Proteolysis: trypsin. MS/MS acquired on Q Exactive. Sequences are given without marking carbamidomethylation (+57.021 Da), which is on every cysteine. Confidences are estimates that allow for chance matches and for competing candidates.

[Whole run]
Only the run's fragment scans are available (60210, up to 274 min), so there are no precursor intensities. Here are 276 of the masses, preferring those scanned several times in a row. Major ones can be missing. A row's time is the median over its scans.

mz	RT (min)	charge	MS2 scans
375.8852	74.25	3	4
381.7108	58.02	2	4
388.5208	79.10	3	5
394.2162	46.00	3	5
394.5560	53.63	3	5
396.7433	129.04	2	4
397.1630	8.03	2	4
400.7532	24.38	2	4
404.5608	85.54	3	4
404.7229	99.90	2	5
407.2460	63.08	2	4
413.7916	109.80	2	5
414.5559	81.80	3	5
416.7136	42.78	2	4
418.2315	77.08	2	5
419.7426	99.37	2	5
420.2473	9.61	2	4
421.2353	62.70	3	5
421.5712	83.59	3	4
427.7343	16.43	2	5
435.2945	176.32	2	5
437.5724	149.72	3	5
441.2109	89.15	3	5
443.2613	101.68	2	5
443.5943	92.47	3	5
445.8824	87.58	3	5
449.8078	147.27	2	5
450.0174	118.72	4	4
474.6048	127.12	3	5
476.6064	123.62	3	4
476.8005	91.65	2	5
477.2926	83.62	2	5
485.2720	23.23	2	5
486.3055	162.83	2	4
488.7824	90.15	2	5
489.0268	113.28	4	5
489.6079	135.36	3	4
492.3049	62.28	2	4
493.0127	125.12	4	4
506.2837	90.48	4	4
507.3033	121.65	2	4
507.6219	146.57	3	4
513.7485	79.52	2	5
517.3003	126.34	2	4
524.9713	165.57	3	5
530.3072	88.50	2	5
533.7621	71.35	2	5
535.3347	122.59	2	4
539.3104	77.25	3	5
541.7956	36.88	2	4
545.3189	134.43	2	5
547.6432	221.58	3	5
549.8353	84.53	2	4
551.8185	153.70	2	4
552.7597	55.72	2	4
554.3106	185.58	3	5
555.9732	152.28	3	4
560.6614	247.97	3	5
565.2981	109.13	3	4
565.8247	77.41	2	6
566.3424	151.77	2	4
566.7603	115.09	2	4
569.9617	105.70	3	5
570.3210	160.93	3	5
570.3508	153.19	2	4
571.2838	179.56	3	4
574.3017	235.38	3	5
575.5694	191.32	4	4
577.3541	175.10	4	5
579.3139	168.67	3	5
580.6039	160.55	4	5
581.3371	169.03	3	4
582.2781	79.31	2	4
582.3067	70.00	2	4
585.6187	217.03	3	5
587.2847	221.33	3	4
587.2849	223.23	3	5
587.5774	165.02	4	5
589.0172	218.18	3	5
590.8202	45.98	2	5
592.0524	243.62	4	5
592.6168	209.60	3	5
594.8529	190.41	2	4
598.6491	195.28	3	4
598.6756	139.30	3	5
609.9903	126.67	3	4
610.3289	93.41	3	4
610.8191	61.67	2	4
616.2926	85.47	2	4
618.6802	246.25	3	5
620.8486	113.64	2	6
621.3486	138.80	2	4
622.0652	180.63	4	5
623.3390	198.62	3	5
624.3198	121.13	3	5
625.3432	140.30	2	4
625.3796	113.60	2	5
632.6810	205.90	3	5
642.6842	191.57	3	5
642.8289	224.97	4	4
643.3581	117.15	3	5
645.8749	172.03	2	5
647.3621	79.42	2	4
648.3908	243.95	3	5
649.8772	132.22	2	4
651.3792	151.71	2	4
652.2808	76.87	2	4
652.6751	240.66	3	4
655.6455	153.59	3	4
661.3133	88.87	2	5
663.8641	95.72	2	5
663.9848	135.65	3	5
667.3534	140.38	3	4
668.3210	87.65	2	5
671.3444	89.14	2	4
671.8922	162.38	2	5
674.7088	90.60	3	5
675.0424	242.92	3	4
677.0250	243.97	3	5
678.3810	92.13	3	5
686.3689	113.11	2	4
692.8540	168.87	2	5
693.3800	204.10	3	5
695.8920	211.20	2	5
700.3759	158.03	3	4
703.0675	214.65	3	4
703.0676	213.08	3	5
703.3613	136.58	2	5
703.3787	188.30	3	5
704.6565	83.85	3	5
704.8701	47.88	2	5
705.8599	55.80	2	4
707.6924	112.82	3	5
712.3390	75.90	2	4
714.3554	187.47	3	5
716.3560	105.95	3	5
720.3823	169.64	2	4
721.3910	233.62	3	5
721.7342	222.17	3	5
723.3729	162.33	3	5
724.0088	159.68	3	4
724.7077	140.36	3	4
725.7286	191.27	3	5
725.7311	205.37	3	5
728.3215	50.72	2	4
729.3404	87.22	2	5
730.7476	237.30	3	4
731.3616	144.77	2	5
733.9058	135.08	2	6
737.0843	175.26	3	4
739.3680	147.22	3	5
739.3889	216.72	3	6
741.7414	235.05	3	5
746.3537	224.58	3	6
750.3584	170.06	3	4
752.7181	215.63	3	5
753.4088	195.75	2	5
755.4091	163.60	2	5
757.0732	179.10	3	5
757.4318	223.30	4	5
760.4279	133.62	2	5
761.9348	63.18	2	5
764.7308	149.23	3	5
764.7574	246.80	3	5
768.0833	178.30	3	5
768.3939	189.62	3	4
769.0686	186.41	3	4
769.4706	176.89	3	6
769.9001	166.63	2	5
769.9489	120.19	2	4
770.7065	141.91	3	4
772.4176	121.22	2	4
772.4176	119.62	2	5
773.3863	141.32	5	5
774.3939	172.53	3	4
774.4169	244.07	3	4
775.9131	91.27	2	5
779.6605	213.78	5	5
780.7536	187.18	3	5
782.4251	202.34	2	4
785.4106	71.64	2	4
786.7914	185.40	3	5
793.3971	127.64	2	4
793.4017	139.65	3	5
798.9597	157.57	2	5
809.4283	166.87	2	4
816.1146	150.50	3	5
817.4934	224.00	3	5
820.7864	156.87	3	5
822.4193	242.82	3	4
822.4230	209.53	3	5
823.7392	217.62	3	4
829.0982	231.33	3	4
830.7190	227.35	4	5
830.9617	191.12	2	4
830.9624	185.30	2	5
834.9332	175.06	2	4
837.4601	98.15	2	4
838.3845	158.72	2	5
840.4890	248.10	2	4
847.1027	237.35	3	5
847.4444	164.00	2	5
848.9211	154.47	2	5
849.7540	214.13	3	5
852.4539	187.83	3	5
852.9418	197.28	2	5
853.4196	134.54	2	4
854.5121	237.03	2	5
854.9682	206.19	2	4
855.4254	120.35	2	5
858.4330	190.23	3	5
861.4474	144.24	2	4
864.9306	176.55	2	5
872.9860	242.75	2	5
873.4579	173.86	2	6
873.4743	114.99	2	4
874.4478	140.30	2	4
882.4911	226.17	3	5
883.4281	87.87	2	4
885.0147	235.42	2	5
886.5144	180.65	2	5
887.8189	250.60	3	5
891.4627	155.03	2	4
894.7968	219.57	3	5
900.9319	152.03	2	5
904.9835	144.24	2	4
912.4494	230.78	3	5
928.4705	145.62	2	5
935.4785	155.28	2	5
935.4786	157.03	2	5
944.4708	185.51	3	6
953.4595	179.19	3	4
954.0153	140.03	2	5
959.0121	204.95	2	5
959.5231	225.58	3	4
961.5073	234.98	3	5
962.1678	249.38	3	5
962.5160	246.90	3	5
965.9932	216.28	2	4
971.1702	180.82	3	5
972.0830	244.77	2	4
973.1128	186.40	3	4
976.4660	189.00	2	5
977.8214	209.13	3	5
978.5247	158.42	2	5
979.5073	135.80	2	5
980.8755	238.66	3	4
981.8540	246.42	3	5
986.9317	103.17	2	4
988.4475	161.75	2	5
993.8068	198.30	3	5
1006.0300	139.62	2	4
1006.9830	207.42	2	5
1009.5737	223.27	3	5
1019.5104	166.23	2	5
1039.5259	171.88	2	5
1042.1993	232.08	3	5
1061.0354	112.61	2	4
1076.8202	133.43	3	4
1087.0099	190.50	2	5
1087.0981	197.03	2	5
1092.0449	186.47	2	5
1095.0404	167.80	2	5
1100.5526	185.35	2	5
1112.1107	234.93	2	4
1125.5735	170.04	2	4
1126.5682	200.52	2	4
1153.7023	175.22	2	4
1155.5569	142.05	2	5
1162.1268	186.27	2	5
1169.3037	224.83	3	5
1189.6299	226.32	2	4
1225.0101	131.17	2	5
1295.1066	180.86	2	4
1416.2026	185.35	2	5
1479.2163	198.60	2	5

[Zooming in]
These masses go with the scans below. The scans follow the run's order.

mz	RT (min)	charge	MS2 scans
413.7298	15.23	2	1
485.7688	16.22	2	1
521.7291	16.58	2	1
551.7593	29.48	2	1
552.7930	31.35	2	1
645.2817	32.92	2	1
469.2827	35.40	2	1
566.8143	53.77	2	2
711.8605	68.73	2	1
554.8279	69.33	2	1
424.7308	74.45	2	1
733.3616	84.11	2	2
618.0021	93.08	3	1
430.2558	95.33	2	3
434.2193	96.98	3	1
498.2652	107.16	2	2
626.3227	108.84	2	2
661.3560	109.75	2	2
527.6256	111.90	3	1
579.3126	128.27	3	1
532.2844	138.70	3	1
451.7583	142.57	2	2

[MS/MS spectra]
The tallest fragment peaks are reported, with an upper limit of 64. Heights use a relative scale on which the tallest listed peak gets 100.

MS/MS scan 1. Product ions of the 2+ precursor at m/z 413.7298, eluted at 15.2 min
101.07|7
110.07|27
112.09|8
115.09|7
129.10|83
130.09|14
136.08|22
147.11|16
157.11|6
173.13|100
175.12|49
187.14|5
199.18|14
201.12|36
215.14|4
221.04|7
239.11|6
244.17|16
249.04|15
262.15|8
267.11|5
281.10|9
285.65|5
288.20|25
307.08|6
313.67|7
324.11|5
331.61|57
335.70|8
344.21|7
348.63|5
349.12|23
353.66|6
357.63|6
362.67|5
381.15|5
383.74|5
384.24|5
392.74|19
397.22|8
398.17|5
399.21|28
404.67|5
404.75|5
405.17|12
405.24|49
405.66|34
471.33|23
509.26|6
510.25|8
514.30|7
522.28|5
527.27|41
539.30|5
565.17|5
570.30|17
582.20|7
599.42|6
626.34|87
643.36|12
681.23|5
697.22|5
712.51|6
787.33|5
Sequence: SIVQHSR
Confidence: 85%
Peak identities:
ion	m/z
a2	173.13
y5	626.34
y1	175.12
y4	527.27
b2	201.12
y3	399.21
imm H	110.07
y2	262.15
imm R-NH3	112.09
y4-NH3	510.25
y5++	313.67
imm Q	101.07
y1-H2O	157.11
y4-H2O	509.26

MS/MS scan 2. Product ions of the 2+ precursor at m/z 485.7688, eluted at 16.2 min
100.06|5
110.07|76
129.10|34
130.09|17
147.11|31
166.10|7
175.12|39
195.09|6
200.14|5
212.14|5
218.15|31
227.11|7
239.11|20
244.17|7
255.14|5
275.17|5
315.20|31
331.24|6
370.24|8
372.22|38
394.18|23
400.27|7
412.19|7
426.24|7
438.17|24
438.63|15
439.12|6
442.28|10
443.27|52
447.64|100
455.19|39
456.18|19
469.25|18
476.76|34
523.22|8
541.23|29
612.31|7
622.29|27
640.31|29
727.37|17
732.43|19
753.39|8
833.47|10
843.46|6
Sequence: HTSSQVIAK
Confidence: 99%
Peak identities:
ion	m/z
imm H	110.07
y1-H2O	129.10
precursor-H2O++	476.76
y2	218.15
y1	147.11
b6	640.31
b5	541.23
b6-H2O	622.29
b2	239.11
y7	732.43
y1-NH3	130.09
y8	833.47
b7	753.39
b5-H2O	523.22
a6	612.31
y3	331.24
y2-H2O	200.14

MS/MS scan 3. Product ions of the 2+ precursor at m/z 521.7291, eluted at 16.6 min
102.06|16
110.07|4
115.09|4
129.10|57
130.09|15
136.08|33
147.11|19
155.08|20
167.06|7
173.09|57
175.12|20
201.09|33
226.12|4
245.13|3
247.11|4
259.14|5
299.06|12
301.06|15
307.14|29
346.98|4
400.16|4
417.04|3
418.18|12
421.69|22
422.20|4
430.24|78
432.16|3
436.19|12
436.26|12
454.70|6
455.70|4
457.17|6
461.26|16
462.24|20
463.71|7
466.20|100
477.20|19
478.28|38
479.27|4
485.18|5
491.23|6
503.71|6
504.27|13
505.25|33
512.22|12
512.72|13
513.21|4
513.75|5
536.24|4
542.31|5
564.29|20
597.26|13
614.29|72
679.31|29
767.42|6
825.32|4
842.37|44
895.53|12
Sequence: AEYDKECK
Confidence: 95%
Peak identities:
ion	m/z
a2	173.09
y1-H2O	129.10
y6	842.37
imm Y	136.08
b2	201.09
y2	307.14
y5	679.31
y6++	421.69
y7-H2O++	477.20
y1	147.11
imm E	102.06
y1-NH3	130.09
precursor-H2O++	512.72
y3-H2O	418.18
y3	436.19
precursor-NH3++	513.21

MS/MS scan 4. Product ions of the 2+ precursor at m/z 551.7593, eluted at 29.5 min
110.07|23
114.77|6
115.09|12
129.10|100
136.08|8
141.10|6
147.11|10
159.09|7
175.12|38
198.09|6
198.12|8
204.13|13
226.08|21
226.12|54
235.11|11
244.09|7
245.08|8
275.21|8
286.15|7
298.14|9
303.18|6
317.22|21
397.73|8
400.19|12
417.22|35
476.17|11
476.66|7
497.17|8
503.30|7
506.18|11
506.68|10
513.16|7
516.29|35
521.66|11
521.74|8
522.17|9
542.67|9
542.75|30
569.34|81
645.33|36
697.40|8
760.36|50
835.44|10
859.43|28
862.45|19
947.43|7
Sequence: QDVDEVNQR
Confidence: 99%
Peak identities:
ion	m/z
y6	760.36
y1	175.12
y5	645.33
y4	516.29
y3	417.22
precursor-H2O++	542.75
y7	859.43
b2-H2O	226.08
y3-NH3	400.19
b2	244.09
y2-NH3	286.15
y2	303.18

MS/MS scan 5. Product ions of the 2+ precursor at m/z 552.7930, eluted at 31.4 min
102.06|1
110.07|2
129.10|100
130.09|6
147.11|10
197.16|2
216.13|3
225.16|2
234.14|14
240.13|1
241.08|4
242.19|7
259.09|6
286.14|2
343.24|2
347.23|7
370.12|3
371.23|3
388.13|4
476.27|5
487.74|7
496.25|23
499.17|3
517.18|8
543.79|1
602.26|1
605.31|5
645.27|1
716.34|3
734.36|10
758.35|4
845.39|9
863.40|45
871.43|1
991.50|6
Sequence: LKEEEEISK
Confidence: 99%
Peak identities:
ion	m/z
y1-H2O	129.10
y7	863.40
y8++	496.25
y2	234.14
y1	147.11
y6	734.36
y7-H2O	845.39
internal-EEEE	517.18
y8-NH3++	487.74
y3	347.23
b2	242.19
y8	991.50
internal-EE	259.09
y1-NH3	130.09
y5	605.31
y4	476.27
b6	758.35
internal-EEE	388.13
internal-EE-H2O	241.08
internal-EEE-H2O	370.12
y2-H2O	216.13
b3	371.23
y6-H2O	716.34
a3	343.24
b2-NH3	225.16
precursor-H2O++	543.79
imm E	102.06
b7	871.43

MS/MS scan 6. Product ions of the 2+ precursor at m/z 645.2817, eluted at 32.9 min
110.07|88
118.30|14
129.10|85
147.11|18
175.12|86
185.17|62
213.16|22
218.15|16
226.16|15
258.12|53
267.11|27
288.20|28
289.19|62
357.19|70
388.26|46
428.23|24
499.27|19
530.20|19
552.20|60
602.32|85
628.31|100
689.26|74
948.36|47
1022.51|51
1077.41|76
Sequence: VIECVHCGCR
Confidence: 90%
Peak identities:
ion	m/z
imm H	110.07
y1	175.12
y8	1077.41
y5	689.26
a2	185.17
y4	552.20
y7	948.36
b2	213.16
y8-H2O++	530.20

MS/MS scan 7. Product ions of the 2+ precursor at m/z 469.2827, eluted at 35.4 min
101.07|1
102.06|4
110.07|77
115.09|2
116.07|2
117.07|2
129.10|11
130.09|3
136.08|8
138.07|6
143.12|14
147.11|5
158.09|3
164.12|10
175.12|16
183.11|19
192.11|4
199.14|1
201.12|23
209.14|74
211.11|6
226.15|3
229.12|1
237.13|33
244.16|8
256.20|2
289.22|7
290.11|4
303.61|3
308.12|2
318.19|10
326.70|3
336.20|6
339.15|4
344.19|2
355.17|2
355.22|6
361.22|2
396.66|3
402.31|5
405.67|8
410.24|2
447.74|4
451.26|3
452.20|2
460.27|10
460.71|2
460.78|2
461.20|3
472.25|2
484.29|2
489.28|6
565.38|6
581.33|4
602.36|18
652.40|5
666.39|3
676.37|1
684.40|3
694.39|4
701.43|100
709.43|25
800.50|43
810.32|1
Sequence: HVVLQSVR
Confidence: 99%
Peak identities:
ion	m/z
y6	701.43
imm H	110.07
a2	209.14
y7	800.50
b2	237.13
y5	602.36
y1	175.12
b3-H2O	318.19
y4	489.28
b3	336.20
y1-NH3	158.09
y6-NH3	684.40
y3-NH3	344.19
y4-NH3	472.25
y3	361.22
internal-VV	199.14
imm Q	101.07

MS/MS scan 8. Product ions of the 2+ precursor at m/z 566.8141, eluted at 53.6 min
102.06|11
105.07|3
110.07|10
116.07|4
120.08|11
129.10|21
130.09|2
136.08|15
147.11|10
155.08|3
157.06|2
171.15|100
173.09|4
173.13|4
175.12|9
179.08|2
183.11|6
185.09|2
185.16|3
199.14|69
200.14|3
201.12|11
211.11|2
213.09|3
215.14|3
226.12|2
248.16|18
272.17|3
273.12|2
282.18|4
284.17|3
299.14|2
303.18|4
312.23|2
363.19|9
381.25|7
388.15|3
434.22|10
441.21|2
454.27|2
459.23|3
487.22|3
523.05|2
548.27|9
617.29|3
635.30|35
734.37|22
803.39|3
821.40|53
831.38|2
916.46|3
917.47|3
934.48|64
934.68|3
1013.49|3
Sequence: VVLSVSNADTK
Confidence: 99%
Peak identities:
ion	m/z
a2	171.15
b2	199.14
y9	934.48
y8	821.40
y6	635.30
y7	734.37
y1-H2O	129.10
y2	248.16
internal-LS	201.12
y4	434.22
y1	147.11
y3	363.19
y5	548.27
b4-H2O	381.25
internal-LS-H2O	183.11
internal-LS-CO	173.13
y9-NH3	917.47
internal-SNAD	388.15
y8-H2O	803.39
y6-H2O	617.29
y9-NH3++	459.23
b3	312.23
internal-SNA	273.12
y1-NH3	130.09

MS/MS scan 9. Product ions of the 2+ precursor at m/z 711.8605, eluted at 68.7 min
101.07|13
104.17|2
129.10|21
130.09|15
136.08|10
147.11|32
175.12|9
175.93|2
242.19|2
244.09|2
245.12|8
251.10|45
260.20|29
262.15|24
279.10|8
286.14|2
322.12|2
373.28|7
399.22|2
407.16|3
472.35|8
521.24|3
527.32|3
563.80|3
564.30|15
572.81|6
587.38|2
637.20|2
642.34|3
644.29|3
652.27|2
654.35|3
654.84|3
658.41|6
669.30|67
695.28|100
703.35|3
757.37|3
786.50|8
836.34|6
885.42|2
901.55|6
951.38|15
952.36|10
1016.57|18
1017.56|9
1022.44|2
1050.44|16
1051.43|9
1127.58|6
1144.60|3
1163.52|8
Sequence: DYQDDKADVILK
Confidence: 99%
Peak identities:
ion	m/z
a2	251.10
y1	147.11
y2	260.20
y1-H2O	129.10
y9	1016.57
b9	1050.44
y1-NH3	130.09
b8	951.38
y10-NH3++	564.30
imm Q	101.07
imm Y	136.08
b2	279.10
y7	786.50
b10	1163.52
y4	472.35
y3	373.28
y10++	572.81
y10-NH3	1127.58
y6	658.41
b7	836.34
y8	901.55
precursor-NH3++	703.35
b3	407.16
y10	1144.60
y10-H2O++	563.80
y11++	654.35
y5	587.38
internal-QD	244.09
y2-H2O	242.19
a9	1022.44
internal-ADV	286.14
b5	637.20

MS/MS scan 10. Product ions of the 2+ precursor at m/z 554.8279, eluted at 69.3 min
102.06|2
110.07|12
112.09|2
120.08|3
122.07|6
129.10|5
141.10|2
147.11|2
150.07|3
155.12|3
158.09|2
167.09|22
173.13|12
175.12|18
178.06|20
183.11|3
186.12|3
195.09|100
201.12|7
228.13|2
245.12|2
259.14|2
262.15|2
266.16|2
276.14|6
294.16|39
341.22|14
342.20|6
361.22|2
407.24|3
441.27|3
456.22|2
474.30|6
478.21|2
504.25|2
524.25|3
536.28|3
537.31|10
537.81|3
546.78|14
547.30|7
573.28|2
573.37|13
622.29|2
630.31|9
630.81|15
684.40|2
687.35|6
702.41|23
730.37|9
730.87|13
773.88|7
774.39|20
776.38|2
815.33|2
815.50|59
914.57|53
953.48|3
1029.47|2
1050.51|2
Sequence: GHVLEVIVSR
Confidence: 99%
Peak identities:
ion	m/z
b2	195.09
y7	815.50
y8	914.57
b3	294.16
y6	702.41
a2	167.09
y1	175.12
y5	573.37
imm H	110.07
internal-VLE	342.20
b3-H2O	276.14
y4	474.30
internal-VLEV	441.27
b4	407.24
b5	536.28
y2	262.15
y3	361.22
imm R-NH3	112.09
y1-NH3	158.09
imm E	102.06
y2-NH3	245.12
y6-H2O	684.40
a3	266.16

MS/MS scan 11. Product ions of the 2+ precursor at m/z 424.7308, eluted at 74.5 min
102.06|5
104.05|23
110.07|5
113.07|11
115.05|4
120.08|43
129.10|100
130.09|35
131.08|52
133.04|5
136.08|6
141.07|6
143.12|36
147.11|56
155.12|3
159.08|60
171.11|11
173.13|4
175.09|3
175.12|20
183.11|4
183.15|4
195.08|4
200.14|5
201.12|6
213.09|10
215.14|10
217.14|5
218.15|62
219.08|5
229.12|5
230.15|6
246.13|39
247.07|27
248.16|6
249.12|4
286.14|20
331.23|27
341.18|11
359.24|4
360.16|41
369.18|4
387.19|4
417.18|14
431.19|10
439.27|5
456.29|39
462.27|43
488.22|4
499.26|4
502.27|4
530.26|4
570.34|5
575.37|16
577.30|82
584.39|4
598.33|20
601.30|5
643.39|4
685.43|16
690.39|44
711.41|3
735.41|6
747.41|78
Sequence: TGLDMLAK
Confidence: 99%
Peak identities:
ion	m/z
y1-H2O	129.10
y5	577.30
y7	747.41
y2	218.15
b2	159.08
y1	147.11
a2	131.08
y6	690.39
y4	462.27
internal-LDM	360.16
internal-GL-CO	143.12
y1-NH3	130.09
internal-DM	247.07
y3	331.23
imm M	104.05
internal-GLD	286.14
internal-GLDM	417.18
internal-GL	171.11
internal-DMLA	431.19
b2-H2O	141.07
y2-NH3	201.12
y2-H2O	200.14
internal-DM-CO	219.08
b4-H2O	369.18
Likely also present: VLRDNIQGITKPAIR, charge 4, m/z 424.26; its peaks: y1 175.12, y4 456.29, y5 584.39, b5 598.33, y6 685.43, b6 711.41

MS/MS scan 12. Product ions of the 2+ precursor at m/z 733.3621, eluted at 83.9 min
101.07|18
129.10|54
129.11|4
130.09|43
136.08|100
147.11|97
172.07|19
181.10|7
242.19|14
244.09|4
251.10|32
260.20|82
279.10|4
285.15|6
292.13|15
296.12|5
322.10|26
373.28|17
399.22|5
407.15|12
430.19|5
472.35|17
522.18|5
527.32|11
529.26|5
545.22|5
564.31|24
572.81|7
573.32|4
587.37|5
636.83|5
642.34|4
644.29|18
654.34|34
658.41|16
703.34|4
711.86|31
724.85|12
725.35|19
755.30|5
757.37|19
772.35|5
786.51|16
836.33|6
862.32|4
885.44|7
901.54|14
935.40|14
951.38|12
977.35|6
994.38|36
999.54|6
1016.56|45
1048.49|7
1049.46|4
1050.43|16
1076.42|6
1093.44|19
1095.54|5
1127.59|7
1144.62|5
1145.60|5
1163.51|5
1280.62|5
Relative to scan 9, this peptide measures about 43.00 Da heavier. The peaks in common include scan 9's y5, y6, y7, y8, y9, y10, y10++ and y11++. Shifted by that mass: that scan's b2 to 322.10, b8 to 994.38, b9 to 1093.44.
Sequence: [+43.0058]-DYQDDKADVILK
Confidence: 85%
Peak identities:
ion	m/z
imm Y	136.08
y1	147.11
y2	260.20
y1-H2O	129.10
y9	1016.56
y1-NH3	130.09
b8	994.38
y11++	654.34
b2	322.10
y10-NH3++	564.31
b9	1093.44
precursor-NH3++ iso1	725.35
imm Q	101.07
y4	472.35
y3	373.28
y6	658.41
y7	786.51
internal-YQ	292.13
y8	901.54
y2-H2O	242.19
precursor-NH3++	724.85
internal-YQD	407.15
y10-NH3	1127.59
y10++	572.81
y9-NH3	999.54
b9-NH3	1076.42
b8-NH3	977.35
y5	587.37
internal-ADVI	399.22
internal-YQDD	522.18
y10	1144.62
internal-DDKA	430.19
b7-NH3	862.32
internal-QD	244.09

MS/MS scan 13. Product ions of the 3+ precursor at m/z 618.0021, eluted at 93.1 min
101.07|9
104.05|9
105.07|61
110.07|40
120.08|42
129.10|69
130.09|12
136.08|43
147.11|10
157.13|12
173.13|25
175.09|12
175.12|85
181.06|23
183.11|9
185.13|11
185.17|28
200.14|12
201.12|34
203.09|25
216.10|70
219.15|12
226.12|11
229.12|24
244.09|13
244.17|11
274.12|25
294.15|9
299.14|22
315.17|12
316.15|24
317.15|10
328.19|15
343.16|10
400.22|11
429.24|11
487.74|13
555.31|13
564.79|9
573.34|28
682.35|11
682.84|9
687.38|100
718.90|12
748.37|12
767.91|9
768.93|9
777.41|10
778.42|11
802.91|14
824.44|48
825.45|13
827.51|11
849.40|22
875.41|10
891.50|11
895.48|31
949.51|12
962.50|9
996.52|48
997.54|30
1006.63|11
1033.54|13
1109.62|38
Sequence: SQTVDLVLTAHPTQSVR
Confidence: 99%
Peak identities:
ion	m/z
y6	687.38
y1	175.12
b2	216.10
y7	824.44
y9	996.52
imm H	110.07
y10	1109.62
y8	895.48
internal-TVD	316.15
b3-H2O	299.14
internal-VDL	328.19
y10++	555.31
y13++	718.90
b13++	682.35
internal-TVDL	429.24
b3	317.15
imm Q	101.07

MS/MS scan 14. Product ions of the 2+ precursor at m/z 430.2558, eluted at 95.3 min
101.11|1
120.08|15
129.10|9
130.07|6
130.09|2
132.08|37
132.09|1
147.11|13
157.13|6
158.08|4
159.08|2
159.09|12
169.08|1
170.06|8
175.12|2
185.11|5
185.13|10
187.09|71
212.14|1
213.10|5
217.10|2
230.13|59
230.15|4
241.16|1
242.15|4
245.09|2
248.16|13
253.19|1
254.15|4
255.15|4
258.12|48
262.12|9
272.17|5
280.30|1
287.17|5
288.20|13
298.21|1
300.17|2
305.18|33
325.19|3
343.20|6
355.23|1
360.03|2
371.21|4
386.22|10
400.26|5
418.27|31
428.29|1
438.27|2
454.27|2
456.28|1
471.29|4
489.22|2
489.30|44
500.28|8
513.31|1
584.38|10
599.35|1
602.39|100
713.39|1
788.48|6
Sequence: AWLALGTK
Confidence: 99%
Peak identities:
ion	m/z
y6	602.39
a2	230.13
b2	258.12
y5	489.30
y3	305.18
y4	418.27
y2	248.16
y1	147.11
imm W	159.09
y6-H2O	584.38
internal-LA	185.13
y7-NH3++	386.22
y1-H2O	129.10
internal-LA-CO	157.13
internal-ALGT	343.20
y3-H2O	287.17
internal-WL-CO	272.17
y4-H2O	400.26
y2-H2O	230.15
b3	371.21
y5-H2O	471.29
internal-ALG	242.15
y1-NH3	130.09
internal-WL	300.17
internal-GT	159.08
internal-LAL	298.21
b7	713.39
internal-LALG	355.23
imm K	101.11

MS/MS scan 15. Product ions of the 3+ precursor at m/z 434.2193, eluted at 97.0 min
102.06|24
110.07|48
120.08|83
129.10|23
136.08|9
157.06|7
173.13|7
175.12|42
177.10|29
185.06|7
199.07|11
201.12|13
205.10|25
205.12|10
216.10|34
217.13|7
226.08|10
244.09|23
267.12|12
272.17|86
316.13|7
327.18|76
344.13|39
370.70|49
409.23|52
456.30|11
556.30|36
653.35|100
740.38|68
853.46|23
Sequence: NEGFLSPFHPR
Confidence: 99%
Peak identities:
ion	m/z
y5	653.35
y2	272.17
imm F	120.08
y5++	327.18
y6	740.38
y3	409.23
y6++	370.70
imm H	110.07
y1	175.12
y4	556.30
a2	216.10
internal-GF-CO	177.10
internal-GF	205.10
imm E	102.06
b2	244.09
y7	853.46
internal-LS	201.12
b2-H2O	226.08
y3++	205.12
internal-LS-CO	173.13

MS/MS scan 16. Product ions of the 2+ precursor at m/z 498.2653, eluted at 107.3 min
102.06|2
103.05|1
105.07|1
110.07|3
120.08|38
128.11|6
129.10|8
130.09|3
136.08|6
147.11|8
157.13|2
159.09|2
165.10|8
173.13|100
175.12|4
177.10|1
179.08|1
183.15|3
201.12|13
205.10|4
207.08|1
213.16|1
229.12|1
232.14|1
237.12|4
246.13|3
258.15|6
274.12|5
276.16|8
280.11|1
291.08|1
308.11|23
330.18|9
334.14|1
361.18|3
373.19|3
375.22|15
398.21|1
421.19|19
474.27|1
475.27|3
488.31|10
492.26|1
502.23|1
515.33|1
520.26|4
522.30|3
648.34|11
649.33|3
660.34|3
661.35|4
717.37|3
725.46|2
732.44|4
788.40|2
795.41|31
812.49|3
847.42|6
Sequence: SIFCIVEK
Confidence: 98%
Peak identities:
ion	m/z
a2	173.13
imm F	120.08
y6	795.41
internal-FC	308.11
internal-IFC	421.19
y3	375.22
b2	201.12
y5	648.34
y4	488.31
b3-H2O	330.18
y2	276.16
y1-H2O	129.10
y1	147.11
y2-H2O	258.15
internal-CI	274.12
internal-FCIV	520.26
y1-NH3	130.09
internal-CIV	373.19
internal-CI-CO	246.13
imm E	102.06
internal-FC-CO	280.11
y6++	398.21
internal-VE	229.12
internal-IV	213.16
internal-CIVE	502.23

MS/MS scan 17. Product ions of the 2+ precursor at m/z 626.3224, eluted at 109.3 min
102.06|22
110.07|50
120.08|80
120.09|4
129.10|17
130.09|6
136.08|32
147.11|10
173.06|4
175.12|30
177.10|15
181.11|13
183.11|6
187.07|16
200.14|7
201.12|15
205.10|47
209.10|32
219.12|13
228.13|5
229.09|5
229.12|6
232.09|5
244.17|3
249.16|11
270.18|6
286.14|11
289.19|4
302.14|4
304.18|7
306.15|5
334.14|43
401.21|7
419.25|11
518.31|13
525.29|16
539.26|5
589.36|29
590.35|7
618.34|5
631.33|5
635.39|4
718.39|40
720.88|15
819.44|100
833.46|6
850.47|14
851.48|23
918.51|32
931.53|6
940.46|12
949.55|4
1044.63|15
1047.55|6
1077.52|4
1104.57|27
Sequence: FGEVTEAVIMR
Confidence: 99%
Peak identities:
ion	m/z
y7	819.44
imm F	120.08
b2	205.10
b3	334.14
y6	718.39
y8	918.51
y1	175.12
y5	589.36
y10	1104.57
imm E	102.06
internal-GE	187.07
internal-VT	201.12
a2	177.10
y4	518.31
y3	419.25
internal-GEV	286.14
y9	1047.55
internal-VT-H2O	183.11
internal-EV	229.12
internal-TEA	302.14

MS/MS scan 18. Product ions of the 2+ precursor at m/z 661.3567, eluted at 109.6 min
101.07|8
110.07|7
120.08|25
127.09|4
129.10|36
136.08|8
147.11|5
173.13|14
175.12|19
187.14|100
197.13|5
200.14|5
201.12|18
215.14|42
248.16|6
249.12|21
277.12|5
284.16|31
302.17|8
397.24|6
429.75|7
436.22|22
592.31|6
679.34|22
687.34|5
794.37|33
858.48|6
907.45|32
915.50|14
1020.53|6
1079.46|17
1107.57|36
Sequence: TLSIIDSGVGMTK
Confidence: 99%
Peak identities:
ion	m/z
a2	187.14
b2	215.14
y11	1107.57
y1-H2O	129.10
y8	794.37
y9	907.45
b3-H2O	284.16
y4	436.22
y7	679.34
internal-LS	201.12
internal-LS-CO	173.13
b3	302.17
y2	248.16
y6	592.31
b4-H2O	397.24
y10	1020.53
y1	147.11
b2-H2O	197.13

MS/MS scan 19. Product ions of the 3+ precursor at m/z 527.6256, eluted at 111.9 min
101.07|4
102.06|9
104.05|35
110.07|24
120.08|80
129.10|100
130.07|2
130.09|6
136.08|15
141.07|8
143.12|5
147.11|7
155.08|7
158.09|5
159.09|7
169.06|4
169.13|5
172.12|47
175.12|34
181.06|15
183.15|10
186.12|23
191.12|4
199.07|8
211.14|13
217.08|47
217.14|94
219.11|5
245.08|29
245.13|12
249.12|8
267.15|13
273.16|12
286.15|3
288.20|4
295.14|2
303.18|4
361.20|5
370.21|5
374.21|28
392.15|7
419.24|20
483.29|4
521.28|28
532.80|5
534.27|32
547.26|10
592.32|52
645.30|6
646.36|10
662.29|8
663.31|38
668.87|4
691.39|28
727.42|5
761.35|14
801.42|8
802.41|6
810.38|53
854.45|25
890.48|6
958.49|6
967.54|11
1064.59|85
Sequence: MISGKPLYVAFAQR
Confidence: 99%
Peak identities:
ion	m/z
a2	217.14
y9	1064.59
imm F	120.08
y5	592.32
imm M	104.05
y1	175.12
internal-PLY	374.21
y6	691.39
y4	521.28
y7	854.45
internal-GK	186.12
imm Y	136.08
internal-PL	211.14
internal-SGK	273.16
b2	245.13
y8	967.54
internal-PL-CO	183.15
b8	890.48
y9++	532.80
b7	727.42
y1-NH3	158.09
internal-SGKP	370.21
internal-AF	219.11
y2	303.18
imm Q	101.07
y12++	668.87
internal-AF-CO	191.12
y2-NH3	286.15

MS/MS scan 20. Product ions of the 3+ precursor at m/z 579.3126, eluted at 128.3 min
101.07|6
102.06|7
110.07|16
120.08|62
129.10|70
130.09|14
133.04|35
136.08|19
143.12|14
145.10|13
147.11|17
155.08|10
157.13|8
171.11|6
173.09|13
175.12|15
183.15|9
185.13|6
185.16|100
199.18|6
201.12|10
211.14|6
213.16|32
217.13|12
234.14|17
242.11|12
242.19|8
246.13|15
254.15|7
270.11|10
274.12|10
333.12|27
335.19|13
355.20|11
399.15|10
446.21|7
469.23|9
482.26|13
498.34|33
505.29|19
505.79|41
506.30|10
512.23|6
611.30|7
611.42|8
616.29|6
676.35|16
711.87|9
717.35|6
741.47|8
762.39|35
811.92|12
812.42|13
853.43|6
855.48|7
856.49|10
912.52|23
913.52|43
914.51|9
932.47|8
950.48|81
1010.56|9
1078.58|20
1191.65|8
Sequence: IVTACLKPLEEFTSK
Confidence: 99%
Peak identities:
ion	m/z
a2	185.16
y8	950.48
y1-H2O	129.10
imm F	120.08
imm C(cam)	133.04
y13++	762.39
b2	213.16
internal-TAC	333.12
y9	1078.58
y1	147.11
y2	234.14
y11++	676.35
internal-CL-CO	246.13
y1-NH3	130.09
internal-TA-CO	145.10
y3	335.19
internal-TA	173.09
y4	482.26
y14++ iso1	812.42
y14++	811.92
internal-VT	201.12
internal-TA-H2O	155.08
internal-CL	274.12
internal-PL-CO	183.15
y12++	711.87
internal-PLEE	469.23
y8-H2O	932.47
y10	1191.65
internal-LK	242.19
imm E	102.06
y5	611.30
internal-TACL	446.21
internal-PL	211.14
y7	853.43
internal-PLEEF	616.29

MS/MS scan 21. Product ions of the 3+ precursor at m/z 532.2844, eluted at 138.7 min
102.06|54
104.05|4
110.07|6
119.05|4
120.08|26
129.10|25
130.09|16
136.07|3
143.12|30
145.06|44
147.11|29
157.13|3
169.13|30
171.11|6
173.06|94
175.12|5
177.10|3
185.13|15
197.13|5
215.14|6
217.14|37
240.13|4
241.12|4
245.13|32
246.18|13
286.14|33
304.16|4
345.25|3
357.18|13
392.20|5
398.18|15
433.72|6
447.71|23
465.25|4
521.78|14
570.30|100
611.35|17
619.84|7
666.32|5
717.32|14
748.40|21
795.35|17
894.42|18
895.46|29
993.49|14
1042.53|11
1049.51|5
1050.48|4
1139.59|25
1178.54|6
Sequence: [+43.0058]-ELAVPFFHHEVVK
Confidence: 90%
Peak identities:
ion	m/z
y9++	570.30
b1	173.06
imm E	102.06
a1	145.06
b2	286.14
internal-PF	245.13
internal-VP-CO	169.13
internal-AV-CO	143.12
y1	147.11
imm F	120.08
y9	1139.59
y1-H2O	129.10
y6	748.40
y5	611.35
y1-NH3	130.09
internal-LA	185.13
y8++	521.78
y2	246.18
b3	357.18
y8	1042.53
y10++	619.84
internal-AV	171.11
imm H	110.07
internal-PFFHH	666.32
internal-PFF	392.20
internal-VP	197.13
internal-HEVV	465.25
internal-LA-CO	157.13
y3	345.25

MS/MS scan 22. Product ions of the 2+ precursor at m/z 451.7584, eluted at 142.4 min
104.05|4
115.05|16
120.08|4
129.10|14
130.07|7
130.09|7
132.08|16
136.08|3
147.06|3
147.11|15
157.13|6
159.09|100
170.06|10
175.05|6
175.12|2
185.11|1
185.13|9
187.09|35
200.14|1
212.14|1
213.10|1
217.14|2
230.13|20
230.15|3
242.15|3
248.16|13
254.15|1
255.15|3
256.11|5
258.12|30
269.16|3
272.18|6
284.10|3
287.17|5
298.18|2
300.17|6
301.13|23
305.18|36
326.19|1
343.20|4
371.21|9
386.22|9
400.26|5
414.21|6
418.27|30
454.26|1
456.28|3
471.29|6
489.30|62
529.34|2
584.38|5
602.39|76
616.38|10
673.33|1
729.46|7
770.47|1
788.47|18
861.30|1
Compared with scan 14, the neutral mass is about 43.01 Da heavier. The peaks in common include that scan's y1, y2, y3, y4, y5 and y6. Moved by the same mass: scan 14's b2 to 301.13, b3 to 414.21.
Sequence: [+43.0058]-AWLALGTK
Confidence: 85%
Peak identities:
ion	m/z
imm W	159.09
y6	602.39
y5	489.30
y3	305.18
y4	418.27
b2	301.13
y7	788.47
b1	115.05
y1	147.11
y1-H2O	129.10
y2	248.16
internal-LA	185.13
internal-WLA	371.21
y1-NH3	130.09
internal-LA-CO	157.13
internal-WL	300.17
b3	414.21
y5-H2O	471.29
y6-H2O	584.38
y3-H2O	287.17
y4-H2O	400.26
internal-ALGT	343.20
y2-H2O	230.15
internal-ALG	242.15

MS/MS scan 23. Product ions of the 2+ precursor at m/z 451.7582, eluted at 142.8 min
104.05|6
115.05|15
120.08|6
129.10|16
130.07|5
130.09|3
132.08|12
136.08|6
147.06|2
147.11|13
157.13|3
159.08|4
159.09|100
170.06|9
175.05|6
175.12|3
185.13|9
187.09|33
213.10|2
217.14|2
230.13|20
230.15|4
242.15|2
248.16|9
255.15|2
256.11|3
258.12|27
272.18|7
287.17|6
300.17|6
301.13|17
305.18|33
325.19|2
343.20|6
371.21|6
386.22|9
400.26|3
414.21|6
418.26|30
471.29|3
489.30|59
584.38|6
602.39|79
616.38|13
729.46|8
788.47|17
The same precursor as scan 22 and at about the same time. Recurring here: that scan's b3, y1, y2, y3, y4, y5, y6 and y7.
Sequence: [+43.0058]-AWLALGTK
Confidence: 85%
Peak identities:
ion	m/z
imm W	159.09
y6	602.39
y5	489.30
y3	305.18
y4	418.26
b2	301.13
y7	788.47
y1-H2O	129.10
b1	115.05
y1	147.11
y2	248.16
internal-LA	185.13
internal-WL-CO	272.18
internal-WL	300.17
y6-H2O	584.38
internal-WLA	371.21
b3	414.21
y3-H2O	287.17
internal-ALGT	343.20
y2-H2O	230.15
y5-H2O	471.29
y4-H2O	400.26
internal-LA-CO	157.13
y1-NH3	130.09
internal-ALG	242.15

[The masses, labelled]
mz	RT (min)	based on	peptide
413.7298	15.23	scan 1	SIVQHSR
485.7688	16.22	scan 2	HTSSQVIAK
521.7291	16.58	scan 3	AEYDKECK
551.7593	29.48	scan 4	QDVDEVNQR
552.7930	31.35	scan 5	LKEEEEISK
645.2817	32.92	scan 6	VIECVHCGCR
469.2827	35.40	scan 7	HVVLQSVR
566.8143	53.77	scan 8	VVLSVSNADTK
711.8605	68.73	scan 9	DYQDDKADVILK
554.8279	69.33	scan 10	GHVLEVIVSR
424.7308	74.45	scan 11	TGLDMLAK
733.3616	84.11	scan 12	[+43.0058]-DYQDDKADVILK
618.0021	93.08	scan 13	SQTVDLVLTAHPTQSVR
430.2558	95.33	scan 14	AWLALGTK
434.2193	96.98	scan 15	NEGFLSPFHPR
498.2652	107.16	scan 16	SIFCIVEK
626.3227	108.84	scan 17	FGEVTEAVIMR
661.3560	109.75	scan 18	TLSIIDSGVGMTK
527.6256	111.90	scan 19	MISGKPLYVAFAQR
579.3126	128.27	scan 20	IVTACLKPLEEFTSK
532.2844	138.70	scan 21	[+43.0058]-ELAVPFFHHEVVK
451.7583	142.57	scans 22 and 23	[+43.0058]-AWLALGTK